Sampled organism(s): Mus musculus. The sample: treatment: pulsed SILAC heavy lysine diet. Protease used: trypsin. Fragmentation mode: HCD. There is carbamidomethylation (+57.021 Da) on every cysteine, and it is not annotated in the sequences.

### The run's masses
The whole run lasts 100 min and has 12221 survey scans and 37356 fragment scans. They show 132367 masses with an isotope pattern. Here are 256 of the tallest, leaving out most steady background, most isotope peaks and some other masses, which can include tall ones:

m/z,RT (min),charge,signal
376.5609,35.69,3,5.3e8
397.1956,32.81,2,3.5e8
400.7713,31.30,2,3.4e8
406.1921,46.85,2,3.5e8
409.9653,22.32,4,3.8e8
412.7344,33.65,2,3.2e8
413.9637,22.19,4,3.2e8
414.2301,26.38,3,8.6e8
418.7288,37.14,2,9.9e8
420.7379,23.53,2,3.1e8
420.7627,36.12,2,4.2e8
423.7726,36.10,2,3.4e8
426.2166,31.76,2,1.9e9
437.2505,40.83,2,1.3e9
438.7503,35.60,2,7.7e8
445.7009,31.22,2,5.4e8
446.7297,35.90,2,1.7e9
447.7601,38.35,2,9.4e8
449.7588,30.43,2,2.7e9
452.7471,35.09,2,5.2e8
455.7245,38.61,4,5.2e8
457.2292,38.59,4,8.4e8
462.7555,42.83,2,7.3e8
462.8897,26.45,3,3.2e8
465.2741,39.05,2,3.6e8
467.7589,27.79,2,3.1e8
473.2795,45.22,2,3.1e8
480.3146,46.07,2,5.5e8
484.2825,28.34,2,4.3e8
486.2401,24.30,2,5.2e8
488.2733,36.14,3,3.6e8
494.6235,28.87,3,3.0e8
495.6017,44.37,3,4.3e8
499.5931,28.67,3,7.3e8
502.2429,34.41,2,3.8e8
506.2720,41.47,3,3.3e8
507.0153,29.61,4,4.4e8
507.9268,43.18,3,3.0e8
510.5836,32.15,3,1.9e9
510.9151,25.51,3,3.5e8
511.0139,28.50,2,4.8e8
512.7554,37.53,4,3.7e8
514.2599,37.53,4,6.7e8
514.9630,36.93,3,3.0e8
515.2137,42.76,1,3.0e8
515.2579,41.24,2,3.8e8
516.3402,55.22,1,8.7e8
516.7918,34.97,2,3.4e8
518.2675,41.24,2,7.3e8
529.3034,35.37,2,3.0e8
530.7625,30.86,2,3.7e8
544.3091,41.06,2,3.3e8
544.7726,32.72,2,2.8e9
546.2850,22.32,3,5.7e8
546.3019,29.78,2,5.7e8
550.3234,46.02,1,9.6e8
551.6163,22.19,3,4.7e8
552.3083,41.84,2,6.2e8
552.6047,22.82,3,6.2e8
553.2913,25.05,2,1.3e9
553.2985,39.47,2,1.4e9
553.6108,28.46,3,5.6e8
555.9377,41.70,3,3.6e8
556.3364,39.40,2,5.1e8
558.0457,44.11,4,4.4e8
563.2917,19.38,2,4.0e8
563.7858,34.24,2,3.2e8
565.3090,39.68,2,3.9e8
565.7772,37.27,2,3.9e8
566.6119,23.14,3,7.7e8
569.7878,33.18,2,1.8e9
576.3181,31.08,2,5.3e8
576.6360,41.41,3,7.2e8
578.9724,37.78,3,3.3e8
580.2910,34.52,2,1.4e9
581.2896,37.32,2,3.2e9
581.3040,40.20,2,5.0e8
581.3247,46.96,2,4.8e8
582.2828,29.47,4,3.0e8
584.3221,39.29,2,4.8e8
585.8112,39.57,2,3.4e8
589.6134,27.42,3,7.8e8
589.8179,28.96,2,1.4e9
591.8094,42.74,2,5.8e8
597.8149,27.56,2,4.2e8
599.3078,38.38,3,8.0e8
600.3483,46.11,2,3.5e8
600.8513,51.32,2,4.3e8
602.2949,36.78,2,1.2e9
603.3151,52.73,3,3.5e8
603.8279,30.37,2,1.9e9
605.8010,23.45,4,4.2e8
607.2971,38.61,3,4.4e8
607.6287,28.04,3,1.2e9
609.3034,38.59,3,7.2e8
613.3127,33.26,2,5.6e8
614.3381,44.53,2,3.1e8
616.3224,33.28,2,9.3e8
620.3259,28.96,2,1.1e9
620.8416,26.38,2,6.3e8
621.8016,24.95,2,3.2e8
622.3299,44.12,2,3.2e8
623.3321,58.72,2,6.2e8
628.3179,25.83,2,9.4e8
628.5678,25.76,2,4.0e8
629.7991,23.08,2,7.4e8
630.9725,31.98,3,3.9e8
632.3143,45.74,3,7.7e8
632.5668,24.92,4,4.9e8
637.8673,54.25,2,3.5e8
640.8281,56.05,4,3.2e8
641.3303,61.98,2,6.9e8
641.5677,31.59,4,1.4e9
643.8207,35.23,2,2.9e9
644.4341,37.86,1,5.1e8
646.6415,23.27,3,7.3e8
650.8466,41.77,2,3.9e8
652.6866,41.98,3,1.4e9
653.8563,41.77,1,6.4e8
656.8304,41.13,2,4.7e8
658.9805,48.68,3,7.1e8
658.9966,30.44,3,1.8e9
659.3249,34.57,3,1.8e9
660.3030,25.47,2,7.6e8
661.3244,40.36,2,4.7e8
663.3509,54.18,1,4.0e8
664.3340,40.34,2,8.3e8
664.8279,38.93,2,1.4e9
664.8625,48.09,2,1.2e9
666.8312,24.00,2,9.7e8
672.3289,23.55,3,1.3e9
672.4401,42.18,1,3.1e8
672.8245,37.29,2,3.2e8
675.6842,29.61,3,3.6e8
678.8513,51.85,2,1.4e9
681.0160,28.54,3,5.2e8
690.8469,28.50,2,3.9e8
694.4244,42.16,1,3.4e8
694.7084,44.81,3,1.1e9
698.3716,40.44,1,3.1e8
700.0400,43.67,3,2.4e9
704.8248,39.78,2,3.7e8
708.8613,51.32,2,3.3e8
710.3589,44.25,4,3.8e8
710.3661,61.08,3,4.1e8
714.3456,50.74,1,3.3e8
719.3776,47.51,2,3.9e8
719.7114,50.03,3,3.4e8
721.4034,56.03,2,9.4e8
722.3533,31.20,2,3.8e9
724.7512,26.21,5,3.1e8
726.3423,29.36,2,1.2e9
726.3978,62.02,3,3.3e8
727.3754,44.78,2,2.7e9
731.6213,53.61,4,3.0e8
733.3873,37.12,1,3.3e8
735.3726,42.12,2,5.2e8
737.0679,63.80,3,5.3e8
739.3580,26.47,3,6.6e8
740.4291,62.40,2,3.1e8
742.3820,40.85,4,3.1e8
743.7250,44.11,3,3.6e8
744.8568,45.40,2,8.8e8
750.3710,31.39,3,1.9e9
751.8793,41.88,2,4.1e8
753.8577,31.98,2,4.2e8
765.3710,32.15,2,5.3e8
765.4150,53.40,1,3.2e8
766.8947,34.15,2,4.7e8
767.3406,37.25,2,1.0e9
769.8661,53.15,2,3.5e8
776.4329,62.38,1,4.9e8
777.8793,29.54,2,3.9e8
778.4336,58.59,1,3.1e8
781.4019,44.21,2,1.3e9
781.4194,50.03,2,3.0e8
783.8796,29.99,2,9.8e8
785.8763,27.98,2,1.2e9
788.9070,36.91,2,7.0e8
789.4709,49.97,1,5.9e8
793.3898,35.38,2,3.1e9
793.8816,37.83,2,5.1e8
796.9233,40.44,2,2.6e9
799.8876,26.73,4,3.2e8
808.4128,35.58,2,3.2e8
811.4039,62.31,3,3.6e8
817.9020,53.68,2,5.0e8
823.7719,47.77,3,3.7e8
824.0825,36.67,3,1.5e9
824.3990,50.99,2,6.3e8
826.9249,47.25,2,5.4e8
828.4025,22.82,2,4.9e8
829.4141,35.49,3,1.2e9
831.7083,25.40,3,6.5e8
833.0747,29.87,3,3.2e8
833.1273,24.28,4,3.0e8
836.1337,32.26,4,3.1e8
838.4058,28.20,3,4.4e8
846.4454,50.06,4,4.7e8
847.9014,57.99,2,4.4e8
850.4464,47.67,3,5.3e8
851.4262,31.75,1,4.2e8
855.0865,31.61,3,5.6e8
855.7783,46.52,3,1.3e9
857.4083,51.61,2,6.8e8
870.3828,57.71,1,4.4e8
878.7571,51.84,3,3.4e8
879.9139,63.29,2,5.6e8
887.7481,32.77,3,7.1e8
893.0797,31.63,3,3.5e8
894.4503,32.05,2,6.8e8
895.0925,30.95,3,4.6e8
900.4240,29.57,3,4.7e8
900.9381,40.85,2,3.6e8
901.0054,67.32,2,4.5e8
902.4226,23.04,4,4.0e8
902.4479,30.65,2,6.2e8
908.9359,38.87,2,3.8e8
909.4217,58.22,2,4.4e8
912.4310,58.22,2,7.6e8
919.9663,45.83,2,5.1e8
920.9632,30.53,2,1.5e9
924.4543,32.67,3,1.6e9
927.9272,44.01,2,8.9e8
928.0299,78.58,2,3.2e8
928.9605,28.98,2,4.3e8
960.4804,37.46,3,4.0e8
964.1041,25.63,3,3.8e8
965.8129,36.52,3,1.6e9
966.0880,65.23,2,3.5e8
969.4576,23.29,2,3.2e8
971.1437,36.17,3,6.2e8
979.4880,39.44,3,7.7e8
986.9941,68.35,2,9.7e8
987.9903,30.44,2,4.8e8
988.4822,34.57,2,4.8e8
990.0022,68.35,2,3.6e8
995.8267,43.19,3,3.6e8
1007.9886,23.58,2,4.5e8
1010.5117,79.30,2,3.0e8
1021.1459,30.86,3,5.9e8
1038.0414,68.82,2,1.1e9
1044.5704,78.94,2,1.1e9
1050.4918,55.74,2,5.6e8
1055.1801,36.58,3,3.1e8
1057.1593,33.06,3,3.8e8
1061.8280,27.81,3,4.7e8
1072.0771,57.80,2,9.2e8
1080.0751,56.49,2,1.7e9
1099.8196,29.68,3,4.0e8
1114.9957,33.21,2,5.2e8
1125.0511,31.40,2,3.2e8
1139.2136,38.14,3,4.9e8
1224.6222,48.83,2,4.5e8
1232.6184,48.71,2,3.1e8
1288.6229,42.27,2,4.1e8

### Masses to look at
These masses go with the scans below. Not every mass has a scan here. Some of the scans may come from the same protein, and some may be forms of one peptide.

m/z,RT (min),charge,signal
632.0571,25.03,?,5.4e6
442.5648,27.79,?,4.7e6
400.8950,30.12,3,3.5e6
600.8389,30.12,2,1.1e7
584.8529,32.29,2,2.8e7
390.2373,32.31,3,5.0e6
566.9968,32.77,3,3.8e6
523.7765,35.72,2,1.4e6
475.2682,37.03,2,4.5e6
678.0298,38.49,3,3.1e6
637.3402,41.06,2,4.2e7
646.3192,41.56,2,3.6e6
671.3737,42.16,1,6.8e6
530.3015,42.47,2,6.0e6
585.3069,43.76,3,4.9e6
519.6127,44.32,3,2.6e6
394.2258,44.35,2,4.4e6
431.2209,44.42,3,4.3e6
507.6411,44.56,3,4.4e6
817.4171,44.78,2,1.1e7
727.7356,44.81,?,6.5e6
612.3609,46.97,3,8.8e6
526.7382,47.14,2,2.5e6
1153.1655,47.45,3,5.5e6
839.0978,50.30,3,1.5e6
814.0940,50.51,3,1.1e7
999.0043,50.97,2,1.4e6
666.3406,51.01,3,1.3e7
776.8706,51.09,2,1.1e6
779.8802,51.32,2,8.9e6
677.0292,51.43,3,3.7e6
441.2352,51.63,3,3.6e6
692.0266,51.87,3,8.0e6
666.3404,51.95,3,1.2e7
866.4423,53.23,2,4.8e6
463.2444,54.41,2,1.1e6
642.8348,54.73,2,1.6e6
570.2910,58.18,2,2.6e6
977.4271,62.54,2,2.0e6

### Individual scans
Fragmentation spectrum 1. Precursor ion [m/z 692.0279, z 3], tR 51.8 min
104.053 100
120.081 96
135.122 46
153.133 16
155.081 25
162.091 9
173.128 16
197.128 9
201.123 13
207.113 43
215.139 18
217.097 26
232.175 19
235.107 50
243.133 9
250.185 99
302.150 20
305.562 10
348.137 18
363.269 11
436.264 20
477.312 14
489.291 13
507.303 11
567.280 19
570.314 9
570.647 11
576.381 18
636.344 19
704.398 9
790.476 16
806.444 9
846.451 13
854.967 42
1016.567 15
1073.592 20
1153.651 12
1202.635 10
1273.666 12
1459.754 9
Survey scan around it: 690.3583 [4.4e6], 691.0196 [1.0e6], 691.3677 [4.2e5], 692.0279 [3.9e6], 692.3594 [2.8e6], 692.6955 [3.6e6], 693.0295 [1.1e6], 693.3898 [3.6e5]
Leading candidate: FSMPGFK[+6.0201]AEGPEVDVNLPK[+6.0201]
Match confidence: 99%
Protein: AHNAK nucleoprotein (Ahnak, E9Q616)
Peak annotations: imm. M at 104.053; imm. F at 120.081; y1-H2O at 135.122; y1 at 153.133; internal-PG at 155.081; a2 at 207.113; b2-H2O at 217.097; y2-H2O at 232.175; b2 at 235.107; y2 at 250.185; internal-PGF at 302.150; b3-H2O at 348.137; y3 at 363.269; internal-PGFK[+6.0201] at 436.264; y4 at 477.312; internal-PGFK[+6.0201]A at 507.303; y16 3+ at 570.314; y16 3+ M+1 at 570.647; y5 at 576.381; internal-PGFK[+6.0201]AE at 636.344; y13 2+ at 704.398; y7 at 790.476; y15 2+ at 806.444; y16-NH3 2+ at 846.451; y16 2+ at 854.967; y9 at 1016.567; y10 at 1073.592; y11 at 1202.635; y12 at 1273.666

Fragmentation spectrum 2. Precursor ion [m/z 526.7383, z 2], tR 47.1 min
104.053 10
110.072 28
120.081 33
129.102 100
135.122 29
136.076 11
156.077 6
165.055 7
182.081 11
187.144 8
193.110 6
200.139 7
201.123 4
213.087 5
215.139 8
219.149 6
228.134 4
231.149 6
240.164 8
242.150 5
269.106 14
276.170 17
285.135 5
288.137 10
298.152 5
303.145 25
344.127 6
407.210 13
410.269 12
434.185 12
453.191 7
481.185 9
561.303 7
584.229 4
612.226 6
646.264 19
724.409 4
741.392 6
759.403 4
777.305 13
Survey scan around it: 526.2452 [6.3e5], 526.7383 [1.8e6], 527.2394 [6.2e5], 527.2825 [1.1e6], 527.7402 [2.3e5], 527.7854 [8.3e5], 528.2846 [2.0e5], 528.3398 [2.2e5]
Leading candidate: FKMPDMHF
Match confidence: 90%
Protein: AHNAK nucleoprotein (Ahnak, E9Q616)
Peak annotations: imm. M at 104.053; imm. H at 110.072; imm. F at 120.081; b2 at 276.170; y2-H2O at 285.135; y2 at 303.145; internal-MPD at 344.127; b3 at 407.210; y3 at 434.185; internal-PDMH at 481.185; y5 at 646.264; y6 at 777.305

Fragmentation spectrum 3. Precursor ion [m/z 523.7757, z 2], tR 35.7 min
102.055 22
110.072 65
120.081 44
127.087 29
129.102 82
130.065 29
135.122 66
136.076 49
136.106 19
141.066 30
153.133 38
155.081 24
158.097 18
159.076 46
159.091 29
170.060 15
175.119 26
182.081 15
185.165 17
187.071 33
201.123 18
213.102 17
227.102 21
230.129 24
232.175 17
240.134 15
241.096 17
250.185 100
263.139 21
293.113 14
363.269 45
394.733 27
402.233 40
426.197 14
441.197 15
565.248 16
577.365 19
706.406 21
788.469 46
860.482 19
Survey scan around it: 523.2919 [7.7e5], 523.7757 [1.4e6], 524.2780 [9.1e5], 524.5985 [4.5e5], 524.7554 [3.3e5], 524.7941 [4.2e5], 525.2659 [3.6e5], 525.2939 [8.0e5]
Leading candidate: GEGPEVDIPK[+6.0201]
Match confidence: 99%
Protein: AHNAK nucleoprotein (Ahnak, E9Q616)
Peak annotations: imm. E at 102.055; y1-H2O at 135.122; y1-NH3 at 136.106; y1 at 153.133; a2 at 159.076; b2 at 187.071; y2-H2O at 232.175; y2 at 250.185; y3 at 363.269; y7 2+ at 402.233; internal-PEVD at 441.197; y5 at 577.365; y6 at 706.406; y8 at 860.482

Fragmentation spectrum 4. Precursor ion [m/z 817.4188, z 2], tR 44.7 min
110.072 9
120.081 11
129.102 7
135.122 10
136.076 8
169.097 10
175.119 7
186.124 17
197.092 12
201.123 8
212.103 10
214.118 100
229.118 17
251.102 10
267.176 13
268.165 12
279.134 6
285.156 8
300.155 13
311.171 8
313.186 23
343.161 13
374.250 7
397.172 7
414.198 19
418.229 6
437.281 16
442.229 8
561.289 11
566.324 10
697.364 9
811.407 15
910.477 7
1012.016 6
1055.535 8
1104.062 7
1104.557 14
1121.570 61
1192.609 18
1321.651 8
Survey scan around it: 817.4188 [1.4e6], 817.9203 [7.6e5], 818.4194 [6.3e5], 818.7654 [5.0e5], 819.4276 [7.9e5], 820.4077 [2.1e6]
Leading candidate: VNVEAPNVNMEGLGGK[+6.0201]
Match confidence: 99%
Protein: AHNAK nucleoprotein (Ahnak, E9Q616)
Peak annotations: y1-H2O at 135.122; internal-AP at 169.097; a2 at 186.124; b2-NH3 at 197.092; internal-VE-CO at 201.123; internal-PN at 212.103; b2 at 214.118; internal-VE at 229.118; y3 at 267.176; internal-GLGG at 285.156; internal-VEA at 300.155; internal-PNV at 311.171; b3 at 313.186; internal-NVE at 343.161; internal-NVEA at 414.198; y5 at 437.281; b4 at 442.229; y11 2+ at 561.289; y6 at 566.324; y7 at 697.364; y8 at 811.407; y9 at 910.477; y11 at 1121.570; y12 at 1192.609; y13 at 1321.651

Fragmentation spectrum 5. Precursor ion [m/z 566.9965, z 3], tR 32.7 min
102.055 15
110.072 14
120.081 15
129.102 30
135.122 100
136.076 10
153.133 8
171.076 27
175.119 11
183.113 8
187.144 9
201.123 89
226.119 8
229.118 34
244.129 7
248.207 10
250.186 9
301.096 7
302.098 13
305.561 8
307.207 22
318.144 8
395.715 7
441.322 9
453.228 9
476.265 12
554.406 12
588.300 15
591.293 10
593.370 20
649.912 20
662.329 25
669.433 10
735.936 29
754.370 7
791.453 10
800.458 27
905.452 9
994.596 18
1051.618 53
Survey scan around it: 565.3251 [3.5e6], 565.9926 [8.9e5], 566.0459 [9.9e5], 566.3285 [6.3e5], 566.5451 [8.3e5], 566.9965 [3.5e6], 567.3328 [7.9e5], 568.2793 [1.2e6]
Leading candidate: VEGDIK[+6.0201]GPEVDIK[+6.0201]GPK[+6.0201]
Match confidence: 50%
Alternative assignments: VEGDLK[+6.0201]GPEVDIK[+6.0201]GPK[+6.0201], probability 50%
Leucine and isoleucine cannot be told apart here.
Protein: AHNAK nucleoprotein (Ahnak, E9Q616)
Peak annotations (top candidate): imm. E at 102.055; y1-H2O at 135.122; y1 at 153.133; a2 at 201.123; b2 at 229.118; internal-IK[+6.0201] at 248.207; y2 at 250.186; internal-EGD at 302.098; y3 at 307.207; y4 at 441.322; y5 at 554.406; y11 2+ at 593.370; y12 2+ at 649.912; y6 at 669.433; y14 2+ at 735.936; y15-H2O 2+ at 791.453; y15 2+ at 800.458; y9 at 994.596; y10 at 1051.618

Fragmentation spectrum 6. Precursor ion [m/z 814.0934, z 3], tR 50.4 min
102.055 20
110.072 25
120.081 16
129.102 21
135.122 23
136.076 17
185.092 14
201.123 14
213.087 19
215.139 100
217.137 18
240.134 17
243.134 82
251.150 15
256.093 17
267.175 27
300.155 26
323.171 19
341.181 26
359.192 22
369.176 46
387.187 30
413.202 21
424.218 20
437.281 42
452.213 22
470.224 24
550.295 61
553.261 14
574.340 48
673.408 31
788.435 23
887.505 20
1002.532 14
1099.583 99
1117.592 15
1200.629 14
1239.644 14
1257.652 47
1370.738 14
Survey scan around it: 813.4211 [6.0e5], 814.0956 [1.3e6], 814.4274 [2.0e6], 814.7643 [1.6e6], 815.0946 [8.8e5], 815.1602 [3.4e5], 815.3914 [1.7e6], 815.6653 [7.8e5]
Leading candidate: IEGSITGPSVEIGTPDVDVHGLGGK[+6.0201]
Match confidence: 99%
Protein: AHNAK nucleoprotein (Ahnak, E9Q616)
Peak annotations: imm. E at 102.055; imm. H at 110.072; y1-H2O at 135.122; internal-PS at 185.092; internal-SI at 201.123; internal-PD at 213.087; a2 at 215.139; b2 at 243.134; y3 at 267.175; b3 at 300.155; internal-GPSV at 341.181; a4 at 359.192; b4-H2O at 369.176; b4 at 387.187; internal-PSVE at 413.202; y5 at 437.281; y11 2+ at 550.295; y6 at 574.340; y7 at 673.408; y8 at 788.435; y9 at 887.505; y10 at 1002.532; y11 at 1099.583; y12 at 1200.629; y13-H2O at 1239.644; y13 at 1257.652; y14 at 1370.738

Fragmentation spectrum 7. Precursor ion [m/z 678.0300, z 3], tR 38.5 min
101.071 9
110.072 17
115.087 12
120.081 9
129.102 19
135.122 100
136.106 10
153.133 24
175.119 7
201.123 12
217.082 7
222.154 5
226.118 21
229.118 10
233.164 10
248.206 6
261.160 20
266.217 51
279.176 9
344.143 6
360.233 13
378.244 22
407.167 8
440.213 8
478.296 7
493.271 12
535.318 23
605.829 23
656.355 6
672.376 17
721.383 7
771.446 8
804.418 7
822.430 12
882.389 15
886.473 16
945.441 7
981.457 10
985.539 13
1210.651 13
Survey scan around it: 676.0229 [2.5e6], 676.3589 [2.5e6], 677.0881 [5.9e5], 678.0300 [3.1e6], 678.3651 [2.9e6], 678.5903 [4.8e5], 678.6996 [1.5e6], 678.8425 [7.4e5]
Leading candidate: GSK[+6.0201]VDIDTPQVDVHGPDLK[+6.0201]
Match confidence: 99%
Protein: AHNAK nucleoprotein (Ahnak, E9Q616)
Peak annotations: imm. Q at 101.071; imm. H at 110.072; y1-H2O at 135.122; y1-NH3 at 136.106; y1 at 153.133; internal-DI-CO at 201.123; internal-DT at 217.082; internal-SK[+6.0201] at 222.154; internal-PQ at 226.118; internal-DI at 229.118; y2-H2O at 248.206; y2 at 266.217; b3 at 279.176; internal-DID at 344.143; b4-H2O at 360.233; b4 at 378.244; internal-HGPD at 407.167; internal-PQVD at 440.213; y4 at 478.296; b5 at 493.271; y5 at 535.318; y11 2+ at 605.829; y12 2+ at 656.355; y6 at 672.376; b7 at 721.383; y7 at 771.446; b8-H2O at 804.418; b8 at 822.430; y8 at 886.473; y9 at 985.539; y11 at 1210.651

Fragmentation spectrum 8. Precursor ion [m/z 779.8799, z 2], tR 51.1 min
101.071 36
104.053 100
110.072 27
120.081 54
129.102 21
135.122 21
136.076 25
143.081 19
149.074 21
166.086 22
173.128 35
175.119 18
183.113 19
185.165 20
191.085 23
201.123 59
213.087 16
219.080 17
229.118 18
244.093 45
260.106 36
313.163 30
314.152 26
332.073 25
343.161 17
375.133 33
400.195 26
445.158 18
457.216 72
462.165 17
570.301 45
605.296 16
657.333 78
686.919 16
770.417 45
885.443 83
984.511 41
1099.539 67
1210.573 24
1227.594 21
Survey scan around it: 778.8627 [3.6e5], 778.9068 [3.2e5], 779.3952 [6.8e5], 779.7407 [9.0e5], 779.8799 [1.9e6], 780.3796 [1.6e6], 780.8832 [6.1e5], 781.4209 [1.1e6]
Leading candidate: ISMQDVDLSLGSCK[+6.0201]
Match confidence: 99%
Protein: AHNAK nucleoprotein (Ahnak, E9Q616)
Peak annotations: imm. Q at 101.071; imm. M at 104.053; y1-H2O at 135.122; a2 at 173.128; b2-H2O at 183.113; internal-SM-CO at 191.085; b2 at 201.123; internal-SM at 219.080; internal-DL at 229.118; internal-QD at 244.093; internal-MQ at 260.106; y2 at 313.163; b3-H2O at 314.152; internal-QDV at 343.161; internal-MQD at 375.133; y3 at 400.195; y4 at 457.216; internal-SMQD at 462.165; y5 at 570.301; y11-H2O 2+ at 605.296; y6 at 657.333; y7 at 770.417; y8 at 885.443; y9 at 984.511; y10 at 1099.539; y11-NH3 at 1210.573; y11 at 1227.594

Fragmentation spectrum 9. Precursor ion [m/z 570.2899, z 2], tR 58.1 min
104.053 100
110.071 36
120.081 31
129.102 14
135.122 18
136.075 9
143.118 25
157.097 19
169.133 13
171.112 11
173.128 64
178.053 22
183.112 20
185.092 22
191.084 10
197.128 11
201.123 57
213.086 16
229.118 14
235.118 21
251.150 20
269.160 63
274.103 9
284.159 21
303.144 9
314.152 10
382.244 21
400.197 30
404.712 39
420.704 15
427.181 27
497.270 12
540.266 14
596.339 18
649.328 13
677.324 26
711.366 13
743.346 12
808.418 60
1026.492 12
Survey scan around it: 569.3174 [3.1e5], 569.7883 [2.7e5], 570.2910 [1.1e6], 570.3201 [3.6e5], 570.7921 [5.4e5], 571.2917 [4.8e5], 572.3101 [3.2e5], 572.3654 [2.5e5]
Leading candidate: ISMPDVDLHI
Match confidence: 50%
Alternative assignments: ISMPDVDLHL, probability 50%
Leucine and isoleucine cannot be told apart here.
Protein: AHNAK nucleoprotein (Ahnak, E9Q616)
Peak annotations (top candidate): imm. M at 104.053; imm. H at 110.071; a2 at 173.128; b2-H2O at 183.112; internal-PD-CO at 185.092; b2 at 201.123; internal-PD at 213.086; internal-DL at 229.118; y2-H2O at 251.150; y2 at 269.160; b3-H2O at 314.152; y3 at 382.244; y7 2+ at 404.712; internal-PDVD at 427.181; y4 at 497.270; internal-PDVDL at 540.266; y5 at 596.339; internal-PDVDLH at 677.324; y6 at 711.366; y7 at 808.418; y9 at 1026.492

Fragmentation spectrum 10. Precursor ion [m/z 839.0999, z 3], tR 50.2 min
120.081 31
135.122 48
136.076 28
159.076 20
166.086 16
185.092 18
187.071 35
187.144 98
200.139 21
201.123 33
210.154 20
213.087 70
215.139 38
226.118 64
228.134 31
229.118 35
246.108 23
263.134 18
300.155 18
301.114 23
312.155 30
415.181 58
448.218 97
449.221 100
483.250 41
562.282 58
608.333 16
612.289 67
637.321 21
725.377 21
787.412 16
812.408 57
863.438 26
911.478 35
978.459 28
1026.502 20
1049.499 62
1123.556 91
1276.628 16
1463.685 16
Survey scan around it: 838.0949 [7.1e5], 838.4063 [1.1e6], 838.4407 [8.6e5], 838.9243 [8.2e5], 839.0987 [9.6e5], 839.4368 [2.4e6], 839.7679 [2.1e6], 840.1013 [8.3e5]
Leading candidate: ADLDISGTK[+6.0201]VEVSAPDVSIEGSEGK[+6.0201]
Match confidence: 90%
Protein: AHNAK nucleoprotein (Ahnak, E9Q616)
Peak annotations: y1-H2O at 135.122; a2 at 159.076; b2 at 187.071; y2 at 210.154; internal-SGT at 246.108; b3 at 300.155; internal-PDV at 312.155; b4 at 415.181; y5 at 483.250; y11 2+ at 562.282; y6 at 612.289; y7 at 725.377; y8 at 812.408; y9 at 911.478; y10 at 1026.502; y11 at 1123.556

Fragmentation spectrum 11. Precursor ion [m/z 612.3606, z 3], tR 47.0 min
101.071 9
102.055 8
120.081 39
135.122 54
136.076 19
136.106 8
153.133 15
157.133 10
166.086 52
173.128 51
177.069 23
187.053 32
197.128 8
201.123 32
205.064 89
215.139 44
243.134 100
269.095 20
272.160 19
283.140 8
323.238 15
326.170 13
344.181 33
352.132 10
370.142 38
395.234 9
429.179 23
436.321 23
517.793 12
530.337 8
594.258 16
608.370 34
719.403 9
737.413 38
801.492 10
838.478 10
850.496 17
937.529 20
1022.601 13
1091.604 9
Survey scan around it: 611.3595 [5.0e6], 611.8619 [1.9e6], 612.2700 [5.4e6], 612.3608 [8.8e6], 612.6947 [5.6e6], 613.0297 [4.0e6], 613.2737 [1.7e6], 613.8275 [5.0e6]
Leading candidate: LK[+6.0201]GPQITGPSLEGDLGLK[+6.0201]
Match confidence: 99%
Protein: AHNAK nucleoprotein (Ahnak, E9Q616)
Peak annotations: imm. Q at 101.071; imm. E at 102.055; y1-H2O at 135.122; y1-NH3 at 136.106; y1 at 153.133; internal-ITG at 272.160; internal-GPQ at 283.140; y3 at 323.238; y4 at 436.321; y10 2+ at 517.793; b5 at 530.337; y6 at 608.370; y7-H2O at 719.403; y7 at 737.413; b8 at 801.492; y8 at 850.496; y9 at 937.529; y11 at 1091.604

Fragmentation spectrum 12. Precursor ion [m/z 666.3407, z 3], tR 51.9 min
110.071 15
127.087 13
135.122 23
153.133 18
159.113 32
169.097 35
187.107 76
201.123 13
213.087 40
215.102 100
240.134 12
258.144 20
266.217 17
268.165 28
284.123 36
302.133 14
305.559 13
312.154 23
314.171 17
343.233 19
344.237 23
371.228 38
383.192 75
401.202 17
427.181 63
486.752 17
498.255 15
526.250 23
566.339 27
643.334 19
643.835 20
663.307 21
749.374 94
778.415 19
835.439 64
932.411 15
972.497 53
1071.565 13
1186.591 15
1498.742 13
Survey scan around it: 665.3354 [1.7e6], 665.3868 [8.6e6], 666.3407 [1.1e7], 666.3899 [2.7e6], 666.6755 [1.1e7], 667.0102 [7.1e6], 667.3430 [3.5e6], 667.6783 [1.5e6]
Leading candidate: VDVSVPDVDVHGPDWNLK[+6.0201]
Match confidence: 99%
Protein: AHNAK nucleoprotein (Ahnak, E9Q616)
Peak annotations: imm. H at 110.071; y1-H2O at 135.122; y1 at 153.133; a2 at 187.107; internal-PD at 213.087; b2 at 215.102; y2 at 266.217; internal-DVS-H2O at 284.123; internal-DVS at 302.133; internal-VPD at 312.154; b3 at 314.171; b4-H2O at 383.192; b4 at 401.202; internal-PDVD at 427.181; y8 2+ at 486.752; internal-PDVDV at 526.250; y4 at 566.339; y11 2+ at 643.334; y11 2+ M+1 at 643.835; internal-PDVDVH at 663.307; y13 2+ at 749.374; y6 at 778.415; y7 at 835.439; y8 at 972.497; y9 at 1071.565; y10 at 1186.591

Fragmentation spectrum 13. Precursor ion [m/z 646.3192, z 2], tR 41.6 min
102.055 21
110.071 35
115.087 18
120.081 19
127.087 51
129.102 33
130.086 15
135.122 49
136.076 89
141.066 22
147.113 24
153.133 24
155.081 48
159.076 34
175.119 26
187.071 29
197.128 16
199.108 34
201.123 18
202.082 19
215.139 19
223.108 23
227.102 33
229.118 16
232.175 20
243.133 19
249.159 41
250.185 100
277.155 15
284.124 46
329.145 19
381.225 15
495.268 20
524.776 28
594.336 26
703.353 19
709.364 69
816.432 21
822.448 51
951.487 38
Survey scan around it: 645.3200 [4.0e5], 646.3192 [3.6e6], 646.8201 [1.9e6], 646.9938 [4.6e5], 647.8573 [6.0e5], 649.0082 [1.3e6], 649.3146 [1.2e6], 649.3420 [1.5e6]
Leading candidate: GEGPELDVNMPK[+6.0201]
Match confidence: 99%
Protein: AHNAK nucleoprotein (Ahnak, E9Q616)
Peak annotations: imm. E at 102.055; y1-H2O at 135.122; y1 at 153.133; a2 at 159.076; b2 at 187.071; y2-H2O at 232.175; y2 at 250.185; internal-EGP at 284.124; internal-DVN at 329.145; y3 at 381.225; y4 at 495.268; y9 2+ at 524.776; y5 at 594.336; y6 at 709.364; y7 at 822.448; y8 at 951.487

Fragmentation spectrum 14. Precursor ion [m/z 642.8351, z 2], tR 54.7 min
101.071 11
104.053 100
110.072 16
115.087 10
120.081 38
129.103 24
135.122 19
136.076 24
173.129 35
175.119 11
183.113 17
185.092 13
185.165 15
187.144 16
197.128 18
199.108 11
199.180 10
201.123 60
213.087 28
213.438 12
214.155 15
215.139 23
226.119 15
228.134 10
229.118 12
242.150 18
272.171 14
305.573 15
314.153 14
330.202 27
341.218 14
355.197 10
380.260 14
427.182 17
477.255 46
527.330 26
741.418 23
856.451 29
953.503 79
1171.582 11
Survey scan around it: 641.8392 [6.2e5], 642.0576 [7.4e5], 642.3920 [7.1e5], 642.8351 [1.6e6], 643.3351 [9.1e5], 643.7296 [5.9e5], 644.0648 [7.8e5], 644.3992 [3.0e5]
Leading candidate: ISMPDVDFNLK[+6.0201]
Match confidence: 99%
Protein: AHNAK nucleoprotein (Ahnak, E9Q616)
Peak annotations: imm. M at 104.053; imm. F at 120.081; y1-H2O at 135.122; a2 at 173.129; b2-H2O at 183.113; internal-PD-CO at 185.092; b2 at 201.123; internal-PD at 213.087; internal-NL at 228.134; b3-H2O at 314.153; y3 at 380.260; internal-PDVD at 427.182; y8 2+ at 477.255; y4 at 527.330; y6 at 741.418; y7 at 856.451; y8 at 953.503; y10 at 1171.582

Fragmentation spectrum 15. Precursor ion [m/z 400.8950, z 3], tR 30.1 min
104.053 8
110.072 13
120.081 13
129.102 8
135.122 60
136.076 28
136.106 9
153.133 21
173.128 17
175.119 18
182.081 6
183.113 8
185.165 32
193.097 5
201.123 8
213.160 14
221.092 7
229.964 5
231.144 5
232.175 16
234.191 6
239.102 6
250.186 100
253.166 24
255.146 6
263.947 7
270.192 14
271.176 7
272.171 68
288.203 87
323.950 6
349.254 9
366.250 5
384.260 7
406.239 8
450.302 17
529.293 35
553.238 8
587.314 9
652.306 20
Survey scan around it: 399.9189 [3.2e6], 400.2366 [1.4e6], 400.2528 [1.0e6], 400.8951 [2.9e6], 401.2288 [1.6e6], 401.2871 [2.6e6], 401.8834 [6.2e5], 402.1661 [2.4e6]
Leading candidate: VK[+6.0201]GDMDVTVPK[+6.0201]
Match confidence: 99%
Protein: AHNAK nucleoprotein (Ahnak, E9Q616)
Peak annotations: imm. M at 104.053; y1-H2O at 135.122; y1-NH3 at 136.106; y1 at 153.133; y2-H2O at 232.175; b2 at 234.191; y2 at 250.186; y3 at 349.254; b4 at 406.239; y4 at 450.302; b6 at 652.306

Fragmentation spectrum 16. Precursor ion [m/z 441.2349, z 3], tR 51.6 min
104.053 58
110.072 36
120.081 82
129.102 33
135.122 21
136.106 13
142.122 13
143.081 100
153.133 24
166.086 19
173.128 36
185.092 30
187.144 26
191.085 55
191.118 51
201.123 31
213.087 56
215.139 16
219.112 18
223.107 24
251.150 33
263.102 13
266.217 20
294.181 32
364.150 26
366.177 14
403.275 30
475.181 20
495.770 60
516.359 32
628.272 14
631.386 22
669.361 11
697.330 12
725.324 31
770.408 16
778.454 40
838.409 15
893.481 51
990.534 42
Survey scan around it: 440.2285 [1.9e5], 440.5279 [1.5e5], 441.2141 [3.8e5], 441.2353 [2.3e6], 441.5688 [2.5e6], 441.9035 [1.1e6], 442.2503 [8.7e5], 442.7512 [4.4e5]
Leading candidate: ISMPDFDLHLK[+6.0201]
Match confidence: 99%
Protein: AHNAK nucleoprotein (Ahnak, E9Q616)
Peak annotations: imm. M at 104.053; imm. H at 110.072; imm. F at 120.081; y1-H2O at 135.122; y1-NH3 at 136.106; y1 at 153.133; a2 at 173.128; internal-PD-CO at 185.092; b2 at 201.123; internal-PD at 213.087; internal-LH at 251.150; internal-DF at 263.102; y2 at 266.217; internal-DLH at 366.177; y3 at 403.275; internal-PDFD at 475.181; y8 2+ at 495.770; y4 at 516.359; y5 at 631.386; internal-PDFDLH at 725.324; y6 at 778.454; y7 at 893.481; y8 at 990.534

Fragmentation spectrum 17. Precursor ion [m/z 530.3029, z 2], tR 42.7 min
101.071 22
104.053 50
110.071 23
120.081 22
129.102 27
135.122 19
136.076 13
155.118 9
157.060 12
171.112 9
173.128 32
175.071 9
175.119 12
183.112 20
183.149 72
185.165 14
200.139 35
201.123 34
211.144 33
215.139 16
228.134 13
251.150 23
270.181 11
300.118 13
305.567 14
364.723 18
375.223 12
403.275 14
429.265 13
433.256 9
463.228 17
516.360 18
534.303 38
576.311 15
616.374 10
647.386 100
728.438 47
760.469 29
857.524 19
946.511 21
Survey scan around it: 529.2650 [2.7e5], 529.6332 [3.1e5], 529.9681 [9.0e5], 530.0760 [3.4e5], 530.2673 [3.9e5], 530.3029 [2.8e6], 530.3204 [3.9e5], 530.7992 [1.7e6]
Leading candidate: ISMPDLHLK[+6.0201]
Match confidence: 99%
Protein: AHNAK nucleoprotein (Ahnak, E9Q616)
Peak annotations: imm. M at 104.053; imm. H at 110.071; y1-H2O at 135.122; a2 at 173.128; b2-H2O at 183.112; b2 at 201.123; y6 2+ at 364.723; y3 at 403.275; internal-PDLH at 463.228; y4 at 516.360; internal-PDLHL at 576.311; y6 at 728.438; y8 at 946.511

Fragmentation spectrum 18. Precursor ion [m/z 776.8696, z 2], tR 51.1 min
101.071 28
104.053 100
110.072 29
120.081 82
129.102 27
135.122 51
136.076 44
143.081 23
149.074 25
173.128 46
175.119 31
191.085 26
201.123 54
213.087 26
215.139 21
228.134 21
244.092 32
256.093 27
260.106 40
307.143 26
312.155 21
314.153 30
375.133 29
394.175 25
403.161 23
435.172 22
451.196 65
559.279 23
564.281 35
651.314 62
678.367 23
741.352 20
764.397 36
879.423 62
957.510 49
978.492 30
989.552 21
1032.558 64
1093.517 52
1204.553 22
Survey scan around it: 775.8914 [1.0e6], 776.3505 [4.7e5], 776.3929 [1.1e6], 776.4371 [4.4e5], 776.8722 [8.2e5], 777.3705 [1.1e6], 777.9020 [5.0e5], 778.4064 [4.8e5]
Relative to scan 8, this peptide measures about 6.02 Da lighter. Shared peaks include that scan's b2. Shifted by that mass: scan 8's y2 to 307.143, y3 to 394.175, y4 to 451.196, y5 to 564.281, y6 to 651.314.
Leading candidate: ISMQDVDLSLGSCK
Match confidence: 99%
Protein: AHNAK nucleoprotein (Ahnak, E9Q616)
Peak annotations: imm. Q at 101.071; imm. M at 104.053; y1-H2O at 129.102; a2 at 173.128; b2 at 201.123; internal-QD at 244.092; internal-MQ at 260.106; y2 at 307.143; b3-H2O at 314.153; internal-MQD at 375.133; y3 at 394.175; y4 at 451.196; y5 at 564.281; y6 at 651.314; y7 at 764.397; y8 at 879.423; y9 at 978.492; y10 at 1093.517; y11-NH3 at 1204.553

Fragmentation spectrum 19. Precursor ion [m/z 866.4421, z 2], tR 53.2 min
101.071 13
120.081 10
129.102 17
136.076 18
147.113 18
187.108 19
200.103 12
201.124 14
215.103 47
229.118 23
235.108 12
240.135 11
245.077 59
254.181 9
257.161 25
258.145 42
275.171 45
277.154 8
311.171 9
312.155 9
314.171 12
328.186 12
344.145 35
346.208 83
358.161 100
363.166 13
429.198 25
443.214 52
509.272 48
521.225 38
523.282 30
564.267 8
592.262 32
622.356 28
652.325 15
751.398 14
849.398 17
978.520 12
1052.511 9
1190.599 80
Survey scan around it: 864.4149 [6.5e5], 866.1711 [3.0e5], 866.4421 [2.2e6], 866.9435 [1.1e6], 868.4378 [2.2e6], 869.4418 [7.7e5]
Leading candidate: VDIDVPDVNIEGPDTK[+6.0201]
Match confidence: 99%
Protein: AHNAK nucleoprotein (Ahnak, E9Q616)
Peak annotations: a2 at 187.108; b2 at 215.103; y2 at 254.181; internal-DVP at 312.155; b3 at 328.186; internal-DID at 344.145; b4 at 443.214; y5 at 523.282; y6 at 652.325; y9 at 978.520; y11 at 1190.599

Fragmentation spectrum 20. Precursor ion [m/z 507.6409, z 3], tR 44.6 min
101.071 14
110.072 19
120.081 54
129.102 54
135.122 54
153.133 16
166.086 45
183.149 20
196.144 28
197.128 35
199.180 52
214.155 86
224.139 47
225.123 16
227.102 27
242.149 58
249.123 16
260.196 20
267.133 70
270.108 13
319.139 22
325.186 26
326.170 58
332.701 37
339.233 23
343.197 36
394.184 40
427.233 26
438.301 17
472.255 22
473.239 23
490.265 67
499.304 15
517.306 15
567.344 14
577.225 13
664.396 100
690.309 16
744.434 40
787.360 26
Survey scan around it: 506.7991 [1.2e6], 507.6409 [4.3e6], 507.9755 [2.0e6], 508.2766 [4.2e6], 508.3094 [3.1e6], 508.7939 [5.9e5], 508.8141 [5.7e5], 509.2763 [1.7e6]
Leading candidate: LK[+6.0201]GPDINLPEVSVK[+6.0201]
Match confidence: 99%
Protein: AHNAK nucleoprotein (Ahnak, E9Q616)
Peak annotations: y1-H2O at 135.122; y1 at 153.133; internal-GPD at 270.108; internal-NLP at 325.186; internal-PDI at 326.170; y6 2+ at 332.701; y3 at 339.233; y4 at 438.301; b5 at 517.306; y5 at 567.344; y6 at 664.396; b7 at 744.434

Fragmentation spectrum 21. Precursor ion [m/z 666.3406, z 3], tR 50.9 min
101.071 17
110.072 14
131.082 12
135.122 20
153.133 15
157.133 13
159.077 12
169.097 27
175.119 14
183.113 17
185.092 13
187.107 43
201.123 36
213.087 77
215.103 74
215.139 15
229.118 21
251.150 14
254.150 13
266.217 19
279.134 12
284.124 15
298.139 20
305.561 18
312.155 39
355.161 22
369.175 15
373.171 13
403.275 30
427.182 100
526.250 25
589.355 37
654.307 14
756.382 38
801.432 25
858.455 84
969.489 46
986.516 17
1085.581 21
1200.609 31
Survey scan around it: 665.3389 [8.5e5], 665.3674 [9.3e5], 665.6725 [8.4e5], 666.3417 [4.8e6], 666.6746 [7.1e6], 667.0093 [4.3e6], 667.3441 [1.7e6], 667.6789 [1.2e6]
Leading candidate: VDISAPDVDVQGPDWHLK[+6.0201]
Match confidence: 99%
Protein: AHNAK nucleoprotein (Ahnak, E9Q616)
Peak annotations: imm. Q at 101.071; imm. H at 110.072; internal-SA-CO at 131.082; y1-H2O at 135.122; y1 at 153.133; internal-SA at 159.077; internal-AP at 169.097; internal-IS-H2O at 183.113; internal-PD-CO at 185.092; a2 at 187.107; internal-IS at 201.123; internal-PD at 213.087; b2 at 215.103; internal-DI at 229.118; internal-HL at 251.150; y2 at 266.217; internal-APD at 284.124; internal-PDV at 312.155; y3 at 403.275; internal-PDVD at 427.182; internal-PDVDV at 526.250; y4 at 589.355; internal-PDVDVQ at 654.307; y13 2+ at 756.382; y6 at 801.432; y7 at 858.455; y8-NH3 at 969.489; y8 at 986.516; y9 at 1085.581; y10 at 1200.609

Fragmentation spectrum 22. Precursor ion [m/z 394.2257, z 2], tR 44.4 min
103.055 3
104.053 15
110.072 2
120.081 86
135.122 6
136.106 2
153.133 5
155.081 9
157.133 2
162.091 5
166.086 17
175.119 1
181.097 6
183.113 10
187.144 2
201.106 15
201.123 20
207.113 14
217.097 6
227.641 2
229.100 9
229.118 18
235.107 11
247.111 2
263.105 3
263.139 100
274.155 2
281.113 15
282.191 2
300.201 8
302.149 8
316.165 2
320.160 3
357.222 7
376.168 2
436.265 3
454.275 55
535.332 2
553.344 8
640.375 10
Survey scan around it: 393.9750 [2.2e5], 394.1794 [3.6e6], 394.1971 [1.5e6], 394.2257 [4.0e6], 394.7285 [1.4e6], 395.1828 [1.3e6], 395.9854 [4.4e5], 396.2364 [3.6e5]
Leading candidate: FSVPGFK[+6.0201]
Match confidence: 99%
Protein: AHNAK nucleoprotein (Ahnak, E9Q616)
Peak annotations: imm. F at 120.081; y1-H2O at 135.122; y1-NH3 at 136.106; y1 at 153.133; internal-PG at 155.081; a2 at 207.113; b2-H2O at 217.097; y4 2+ at 227.641; b2 at 235.107; y2-H2O at 282.191; y2 at 300.201; internal-PGF at 302.149; b3-H2O at 316.165; y3 at 357.222; y4-H2O at 436.265; y4 at 454.275; y5 at 553.344; y6 at 640.375

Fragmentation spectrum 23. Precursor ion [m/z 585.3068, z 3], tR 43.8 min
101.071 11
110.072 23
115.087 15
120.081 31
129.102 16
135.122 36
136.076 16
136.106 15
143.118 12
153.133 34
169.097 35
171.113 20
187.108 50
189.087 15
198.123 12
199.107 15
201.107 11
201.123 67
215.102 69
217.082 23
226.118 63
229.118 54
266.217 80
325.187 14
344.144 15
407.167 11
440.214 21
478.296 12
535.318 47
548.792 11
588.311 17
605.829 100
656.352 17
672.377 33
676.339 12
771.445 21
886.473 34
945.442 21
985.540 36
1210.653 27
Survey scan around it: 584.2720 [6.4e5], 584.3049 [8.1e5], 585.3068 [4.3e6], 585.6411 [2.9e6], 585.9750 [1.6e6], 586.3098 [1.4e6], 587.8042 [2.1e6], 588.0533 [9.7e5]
Against scan 7, the neutral mass is about 278.17 Da lighter. Shared peaks include scan 7's y5, y6, y7, y8, y9, y11, y11 2+ and y12 2+. Shifted by that mass: that scan's b5 to 215.102 (b2 here).
Leading candidate: VDIDTPQVDVHGPDLK[+6.0201]
Match confidence: 99%
Protein: AHNAK nucleoprotein (Ahnak, E9Q616)
Peak annotations: imm. Q at 101.071; imm. H at 110.072; y1-H2O at 135.122; y1-NH3 at 136.106; y1 at 153.133; internal-TP-CO at 171.113; a2 at 187.108; internal-DT-CO at 189.087; internal-PQ-CO at 198.123; internal-TP at 199.107; internal-DI-CO at 201.123; b2 at 215.102; internal-DT at 217.082; internal-PQ at 226.118; internal-DI at 229.118; y2 at 266.217; internal-PQV at 325.187; internal-DID at 344.144; internal-HGPD at 407.167; internal-PQVD at 440.214; y4 at 478.296; y5 at 535.318; y10-NH3 2+ at 548.792; y11 2+ at 605.829; y12 2+ at 656.352; y6 at 672.377; internal-PQVDVH at 676.339; y7 at 771.445; y8 at 886.473; y9 at 985.540; y11 at 1210.653

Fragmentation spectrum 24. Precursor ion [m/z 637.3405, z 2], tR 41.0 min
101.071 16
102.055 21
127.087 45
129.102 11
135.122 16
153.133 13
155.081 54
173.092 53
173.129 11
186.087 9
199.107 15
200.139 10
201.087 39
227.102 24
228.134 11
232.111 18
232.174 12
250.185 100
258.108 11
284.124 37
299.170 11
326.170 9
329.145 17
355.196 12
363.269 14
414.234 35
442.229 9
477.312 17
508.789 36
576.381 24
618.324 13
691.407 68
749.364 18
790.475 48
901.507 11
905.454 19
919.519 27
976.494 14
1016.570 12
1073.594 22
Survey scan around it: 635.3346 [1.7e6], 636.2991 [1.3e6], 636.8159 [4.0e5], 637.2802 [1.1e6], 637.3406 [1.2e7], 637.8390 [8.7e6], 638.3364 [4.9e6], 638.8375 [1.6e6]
Against scan 1, the neutral mass is about 800.40 Da lighter. The peaks in common include that scan's y1, y2, y3, y4, y5, y7, y9 and y10.
Leading candidate: AEGPEVDVNLPK[+6.0201]
Match confidence: 99%
Protein: AHNAK nucleoprotein (Ahnak, E9Q616)
Peak annotations: imm. E at 102.055; internal-GP-CO at 127.087; y1-H2O at 135.122; y1 at 153.133; internal-GP at 155.081; a2 at 173.092; internal-PE-CO at 199.107; internal-NL-CO at 200.139; b2 at 201.087; internal-PE at 227.102; internal-NL at 228.134; y2-H2O at 232.174; y2 at 250.185; b3 at 258.108; internal-EGP at 284.124; internal-PEV at 326.170; internal-DVN at 329.145; y3 at 363.269; internal-DVNL at 442.229; y4 at 477.312; y9 2+ at 508.789; y5 at 576.381; y6 at 691.407; y7 at 790.475; y8-H2O at 901.507; y8 at 919.519; y9 at 1016.570; y10 at 1073.594

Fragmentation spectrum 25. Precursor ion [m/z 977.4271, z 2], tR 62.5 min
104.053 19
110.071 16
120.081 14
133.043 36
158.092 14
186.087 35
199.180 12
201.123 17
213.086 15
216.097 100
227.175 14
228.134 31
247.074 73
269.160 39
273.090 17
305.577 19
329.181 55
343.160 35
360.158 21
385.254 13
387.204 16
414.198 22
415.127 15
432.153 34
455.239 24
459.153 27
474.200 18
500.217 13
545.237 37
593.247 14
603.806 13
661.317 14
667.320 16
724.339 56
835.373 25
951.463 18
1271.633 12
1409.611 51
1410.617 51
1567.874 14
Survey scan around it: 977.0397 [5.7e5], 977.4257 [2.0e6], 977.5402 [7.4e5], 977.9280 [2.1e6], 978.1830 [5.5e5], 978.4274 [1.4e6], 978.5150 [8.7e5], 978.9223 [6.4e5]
Leading candidate: MDINAPDMDVQGPDWHL
Match confidence: 99%
Protein: AHNAK nucleoprotein (Ahnak, E9Q616)
Peak annotations: imm. M at 104.053; imm. H at 110.071; b2 at 247.074; y2 at 269.160; internal-DIN at 343.160; b3 at 360.158; internal-DINA at 414.198; y3 at 455.239; internal-PDMD at 459.153; b4 at 474.200; b5 at 545.237; y5 at 667.320; y6 at 724.339; y7-NH3 at 835.373; y8 at 951.463; y12 at 1409.611; y12 M+1 at 1410.617

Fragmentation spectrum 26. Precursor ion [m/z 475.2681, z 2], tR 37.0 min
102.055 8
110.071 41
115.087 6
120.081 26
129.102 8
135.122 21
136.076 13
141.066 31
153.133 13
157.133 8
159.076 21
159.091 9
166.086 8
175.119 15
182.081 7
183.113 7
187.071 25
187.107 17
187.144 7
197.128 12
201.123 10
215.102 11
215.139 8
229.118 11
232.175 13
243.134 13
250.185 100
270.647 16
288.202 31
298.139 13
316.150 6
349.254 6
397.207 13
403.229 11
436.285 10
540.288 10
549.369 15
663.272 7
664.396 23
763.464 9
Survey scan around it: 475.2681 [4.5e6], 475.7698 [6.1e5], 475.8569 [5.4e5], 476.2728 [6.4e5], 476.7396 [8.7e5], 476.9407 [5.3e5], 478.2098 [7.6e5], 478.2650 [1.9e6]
Leading candidate: ADVDISVPK[+6.0201]
Match confidence: 99%
Protein: AHNAK nucleoprotein (Ahnak, E9Q616)
Peak annotations: y1-H2O at 135.122; y1 at 153.133; a2 at 159.076; b2 at 187.071; y2-H2O at 232.175; y2 at 250.185; internal-DIS-H2O at 298.139; internal-DIS at 316.150; y3 at 349.254; y4 at 436.285; y5 at 549.369; y6 at 664.396; y7 at 763.464

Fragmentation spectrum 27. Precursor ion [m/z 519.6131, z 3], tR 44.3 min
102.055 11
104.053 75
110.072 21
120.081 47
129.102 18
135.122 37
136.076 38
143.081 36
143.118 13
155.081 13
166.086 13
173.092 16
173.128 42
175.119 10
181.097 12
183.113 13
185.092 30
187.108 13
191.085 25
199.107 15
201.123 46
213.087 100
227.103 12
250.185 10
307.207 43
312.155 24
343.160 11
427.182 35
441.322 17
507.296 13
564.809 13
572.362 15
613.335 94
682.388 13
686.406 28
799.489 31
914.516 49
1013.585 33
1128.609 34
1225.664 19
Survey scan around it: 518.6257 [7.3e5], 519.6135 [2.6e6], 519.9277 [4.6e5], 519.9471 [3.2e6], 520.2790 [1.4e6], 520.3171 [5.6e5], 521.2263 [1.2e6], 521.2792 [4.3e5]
Leading candidate: ISMPDVDLNMK[+6.0201]GPK[+6.0201]
Match confidence: 99%
Protein: AHNAK nucleoprotein (Ahnak, E9Q616)
Peak annotations: imm. M at 104.053; y1-H2O at 135.122; internal-GP at 155.081; a2 at 173.128; b2-H2O at 183.113; internal-PD-CO at 185.092; b2 at 201.123; internal-PD at 213.087; y2 at 250.185; y3 at 307.207; internal-PDV at 312.155; internal-DLN at 343.160; internal-PDVD at 427.182; y4 at 441.322; y9 2+ at 507.296; y10 2+ at 564.809; y5 at 572.362; y11 2+ at 613.335; y6 at 686.406; y7 at 799.489; y8 at 914.516; y9 at 1013.585; y10 at 1128.609; y11 at 1225.664

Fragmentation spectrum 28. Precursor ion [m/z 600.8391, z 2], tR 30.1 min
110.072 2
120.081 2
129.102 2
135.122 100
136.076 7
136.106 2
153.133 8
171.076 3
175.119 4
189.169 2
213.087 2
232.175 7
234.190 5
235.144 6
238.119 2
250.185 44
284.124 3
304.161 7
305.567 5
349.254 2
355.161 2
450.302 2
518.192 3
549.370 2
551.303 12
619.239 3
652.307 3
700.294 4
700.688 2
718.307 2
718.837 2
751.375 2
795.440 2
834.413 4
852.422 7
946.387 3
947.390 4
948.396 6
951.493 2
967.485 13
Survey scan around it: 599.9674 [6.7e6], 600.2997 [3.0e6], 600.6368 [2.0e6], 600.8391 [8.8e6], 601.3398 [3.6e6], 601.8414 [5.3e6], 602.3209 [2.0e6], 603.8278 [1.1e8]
Same neutral mass as scan 15, in a different charge state and at about the same time. Recurring here: that scan's b2, b6, y1, y2, y3 and y4.
Leading candidate: VK[+6.0201]GDMDVTVPK[+6.0201]
Match confidence: 99%
Protein: AHNAK nucleoprotein (Ahnak, E9Q616)
Peak annotations: y1-H2O at 135.122; y1-NH3 at 136.106; y1 at 153.133; y2-H2O at 232.175; b2 at 234.190; y2 at 250.185; y3 at 349.254; y4 at 450.302; y5 at 549.370; y10 2+ at 551.303; b6 at 652.307; b7 at 751.375; y7 at 795.440; b8-H2O at 834.413; b8 at 852.422; b9 at 951.493; y9 at 967.485

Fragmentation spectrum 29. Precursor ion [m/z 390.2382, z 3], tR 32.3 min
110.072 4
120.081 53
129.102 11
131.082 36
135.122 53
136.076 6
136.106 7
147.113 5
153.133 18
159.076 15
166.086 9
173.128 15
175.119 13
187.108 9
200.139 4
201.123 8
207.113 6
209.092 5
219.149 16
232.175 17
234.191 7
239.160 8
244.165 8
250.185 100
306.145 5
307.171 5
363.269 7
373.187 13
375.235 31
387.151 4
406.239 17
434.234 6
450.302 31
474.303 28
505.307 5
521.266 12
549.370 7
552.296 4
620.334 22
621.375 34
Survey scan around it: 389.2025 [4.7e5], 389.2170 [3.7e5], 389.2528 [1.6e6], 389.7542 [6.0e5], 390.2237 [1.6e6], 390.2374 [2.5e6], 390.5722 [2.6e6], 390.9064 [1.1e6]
Leading candidate: VK[+6.0201]GDVDVSLPK[+6.0201]
Match confidence: 99%
Protein: AHNAK nucleoprotein (Ahnak, E9Q616)
Peak annotations: y1-H2O at 135.122; y1-NH3 at 136.106; y1 at 153.133; y2-H2O at 232.175; b2 at 234.191; y2 at 250.185; internal-K[+6.0201]GD at 307.171; y3 at 363.269; internal-GDVD at 387.151; b4 at 406.239; y4 at 450.302; b5 at 505.307; y5 at 549.370; b6 at 620.334

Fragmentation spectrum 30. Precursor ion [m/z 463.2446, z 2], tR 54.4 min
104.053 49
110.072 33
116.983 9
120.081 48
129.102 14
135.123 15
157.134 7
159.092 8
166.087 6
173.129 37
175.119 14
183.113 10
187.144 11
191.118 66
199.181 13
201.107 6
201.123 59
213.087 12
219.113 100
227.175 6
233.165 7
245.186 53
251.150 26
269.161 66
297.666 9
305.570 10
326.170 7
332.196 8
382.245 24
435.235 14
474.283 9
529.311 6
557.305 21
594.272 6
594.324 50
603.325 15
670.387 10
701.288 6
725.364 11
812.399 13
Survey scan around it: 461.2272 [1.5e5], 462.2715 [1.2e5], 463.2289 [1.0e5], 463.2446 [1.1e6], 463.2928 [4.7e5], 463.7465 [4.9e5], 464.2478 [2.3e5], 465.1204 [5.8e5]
Relative to scan 17, this peptide measures about 134.12 Da lighter. Shared peaks include scan 17's b2. Shifted by that mass, divided by the ion's charge: scan 17's y3 to 269.161 (y2 here), y4 to 382.245 (y3 here), y6 to 594.324 (y5 here), y6 2+ to 297.666 (y5 2+ here), y8 to 812.399 (y7 here).
Leading candidate: ISMPDLHL
Match confidence: 99%
Protein: AHNAK nucleoprotein (Ahnak, E9Q616)
Peak annotations: imm. M at 104.053; imm. H at 110.072; a2 at 173.129; b2-H2O at 183.113; b2 at 201.123; internal-PD at 213.087; y2-H2O at 251.150; y2 at 269.161; y5 2+ at 297.666; internal-PDL at 326.170; y3 at 382.245; y5 at 594.324; y6 at 725.364; y7 at 812.399

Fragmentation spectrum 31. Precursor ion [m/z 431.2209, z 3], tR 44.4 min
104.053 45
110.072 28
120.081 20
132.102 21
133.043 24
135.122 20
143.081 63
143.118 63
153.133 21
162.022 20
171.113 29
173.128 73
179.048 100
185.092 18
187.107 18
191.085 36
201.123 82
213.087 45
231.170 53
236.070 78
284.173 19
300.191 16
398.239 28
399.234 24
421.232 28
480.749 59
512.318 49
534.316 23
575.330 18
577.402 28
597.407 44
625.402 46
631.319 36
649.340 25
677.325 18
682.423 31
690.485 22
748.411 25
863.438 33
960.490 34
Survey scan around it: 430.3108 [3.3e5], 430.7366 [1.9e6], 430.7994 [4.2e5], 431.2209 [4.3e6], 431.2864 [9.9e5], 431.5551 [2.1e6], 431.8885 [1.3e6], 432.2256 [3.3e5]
Leading candidate: ISMPDVDLHMK[+6.0201]
Match confidence: 99%
Protein: AHNAK nucleoprotein (Ahnak, E9Q616)
Peak annotations: imm. M at 104.053; imm. H at 110.072; y1-H2O at 135.122; y1 at 153.133; a2 at 173.128; b2 at 201.123; y2 at 284.173; y3 at 421.232; y8 2+ at 480.749; y4 at 534.316; y5 at 649.340; internal-PDVDLH at 677.325; y6 at 748.411; y7 at 863.438; y8 at 960.490

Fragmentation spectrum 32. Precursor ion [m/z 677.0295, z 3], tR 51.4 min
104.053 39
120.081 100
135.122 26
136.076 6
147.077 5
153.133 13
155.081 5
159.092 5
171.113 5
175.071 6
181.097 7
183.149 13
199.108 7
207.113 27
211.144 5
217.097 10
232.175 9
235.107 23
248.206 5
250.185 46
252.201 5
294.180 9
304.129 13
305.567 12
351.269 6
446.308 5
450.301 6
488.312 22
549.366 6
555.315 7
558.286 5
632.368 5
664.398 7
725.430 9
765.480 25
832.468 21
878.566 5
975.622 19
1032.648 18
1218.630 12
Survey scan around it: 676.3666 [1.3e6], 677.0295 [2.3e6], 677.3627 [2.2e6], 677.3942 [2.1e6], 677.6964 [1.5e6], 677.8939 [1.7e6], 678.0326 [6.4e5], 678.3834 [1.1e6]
Leading candidate: FSMPTLK[+6.0201]GEGPDVDVSLPK[+6.0201]
Match confidence: 90%
Protein: AHNAK nucleoprotein (Ahnak, E9Q616)
Peak annotations: imm. M at 104.053; imm. F at 120.081; y1-H2O at 135.122; y1 at 153.133; internal-GP at 155.081; internal-PT-CO at 171.113; internal-PT-H2O at 181.097; internal-LP-CO at 183.149; internal-PT at 199.108; a2 at 207.113; internal-LP at 211.144; b2-H2O at 217.097; y2-H2O at 232.175; b2 at 235.107; internal-LK[+6.0201] at 248.206; y2 at 250.185; internal-PTLK[+6.0201] at 446.308; y4 at 450.301; y5 at 549.366; y16 3+ at 555.315; internal-PTLK[+6.0201]GE at 632.368; y6 at 664.398; y16 2+ at 832.468; y12 at 1218.630

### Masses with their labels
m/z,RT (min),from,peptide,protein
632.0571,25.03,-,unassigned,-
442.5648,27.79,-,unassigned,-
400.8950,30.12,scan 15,VK[+6.0201]GDMDVTVPK[+6.0201],Ahnak
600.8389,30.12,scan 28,VK[+6.0201]GDMDVTVPK[+6.0201],Ahnak
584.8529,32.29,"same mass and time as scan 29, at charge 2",VK[+6.0201]GDVDVSLPK[+6.0201],Ahnak
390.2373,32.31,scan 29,VK[+6.0201]GDVDVSLPK[+6.0201],Ahnak
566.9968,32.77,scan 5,VEGDIK[+6.0201]GPEVDIK[+6.0201]GPK[+6.0201] (I or L uncertain),Ahnak
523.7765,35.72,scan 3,GEGPEVDIPK[+6.0201],Ahnak
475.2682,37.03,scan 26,ADVDISVPK[+6.0201],Ahnak
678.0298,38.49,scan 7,GSK[+6.0201]VDIDTPQVDVHGPDLK[+6.0201],Ahnak
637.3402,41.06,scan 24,AEGPEVDVNLPK[+6.0201],Ahnak
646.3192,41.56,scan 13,GEGPELDVNMPK[+6.0201],Ahnak
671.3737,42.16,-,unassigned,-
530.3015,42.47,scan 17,ISMPDLHLK[+6.0201],Ahnak
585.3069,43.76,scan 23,VDIDTPQVDVHGPDLK[+6.0201],Ahnak
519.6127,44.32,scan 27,ISMPDVDLNMK[+6.0201]GPK[+6.0201],Ahnak
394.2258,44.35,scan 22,FSVPGFK[+6.0201],Ahnak
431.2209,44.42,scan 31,ISMPDVDLHMK[+6.0201],Ahnak
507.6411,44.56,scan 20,LK[+6.0201]GPDINLPEVSVK[+6.0201],Ahnak
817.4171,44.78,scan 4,VNVEAPNVNMEGLGGK[+6.0201],Ahnak
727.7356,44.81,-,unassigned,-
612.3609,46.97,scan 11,LK[+6.0201]GPQITGPSLEGDLGLK[+6.0201],Ahnak
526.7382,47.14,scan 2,FKMPDMHF,Ahnak
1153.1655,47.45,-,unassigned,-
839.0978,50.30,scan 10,ADLDISGTK[+6.0201]VEVSAPDVSIEGSEGK[+6.0201],Ahnak
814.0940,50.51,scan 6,IEGSITGPSVEIGTPDVDVHGLGGK[+6.0201],Ahnak
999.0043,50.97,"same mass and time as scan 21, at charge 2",VDISAPDVDVQGPDWHLK[+6.0201],Ahnak
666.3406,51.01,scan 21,VDISAPDVDVQGPDWHLK[+6.0201],Ahnak
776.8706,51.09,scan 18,ISMQDVDLSLGSCK,Ahnak
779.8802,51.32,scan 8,ISMQDVDLSLGSCK[+6.0201],Ahnak
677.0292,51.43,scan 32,FSMPTLK[+6.0201]GEGPDVDVSLPK[+6.0201],Ahnak
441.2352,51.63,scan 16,ISMPDFDLHLK[+6.0201],Ahnak
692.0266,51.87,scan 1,FSMPGFK[+6.0201]AEGPEVDVNLPK[+6.0201],Ahnak
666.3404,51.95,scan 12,VDVSVPDVDVHGPDWNLK[+6.0201],Ahnak
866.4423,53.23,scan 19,VDIDVPDVNIEGPDTK[+6.0201],Ahnak
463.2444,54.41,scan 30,ISMPDLHL,Ahnak
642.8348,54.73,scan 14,ISMPDVDFNLK[+6.0201],Ahnak
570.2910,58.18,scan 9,ISMPDVDLHI (I or L uncertain),Ahnak
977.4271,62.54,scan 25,MDINAPDMDVQGPDWHL,Ahnak

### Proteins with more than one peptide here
- Scans 1, 2, 3, 4, 5, 6, 7, 8, 9, 10, 11, 12, 13, 14, 15, 16, 17, 18, 19, 20, 21, 22, 23, 24, 25, 26, 27, 28, 29, 30, 31 and 32: 30 peptides of AHNAK nucleoprotein (Ahnak, E9Q616). These scans cover residues 376-393, 410-434, 506-519, 665-694, 698-707, 729-747, 756-799, 945-955, 979-996, 1012-1032, 1133-1151, 1182-1189, 1194-1218, 1235-1252, 1320-1328, 1332-1342, 1359-1375, 1385-1403, 1520-1529, 1539-1554, 2296-2306, 2437-2447 and 2462-2477 of its 5656 residues.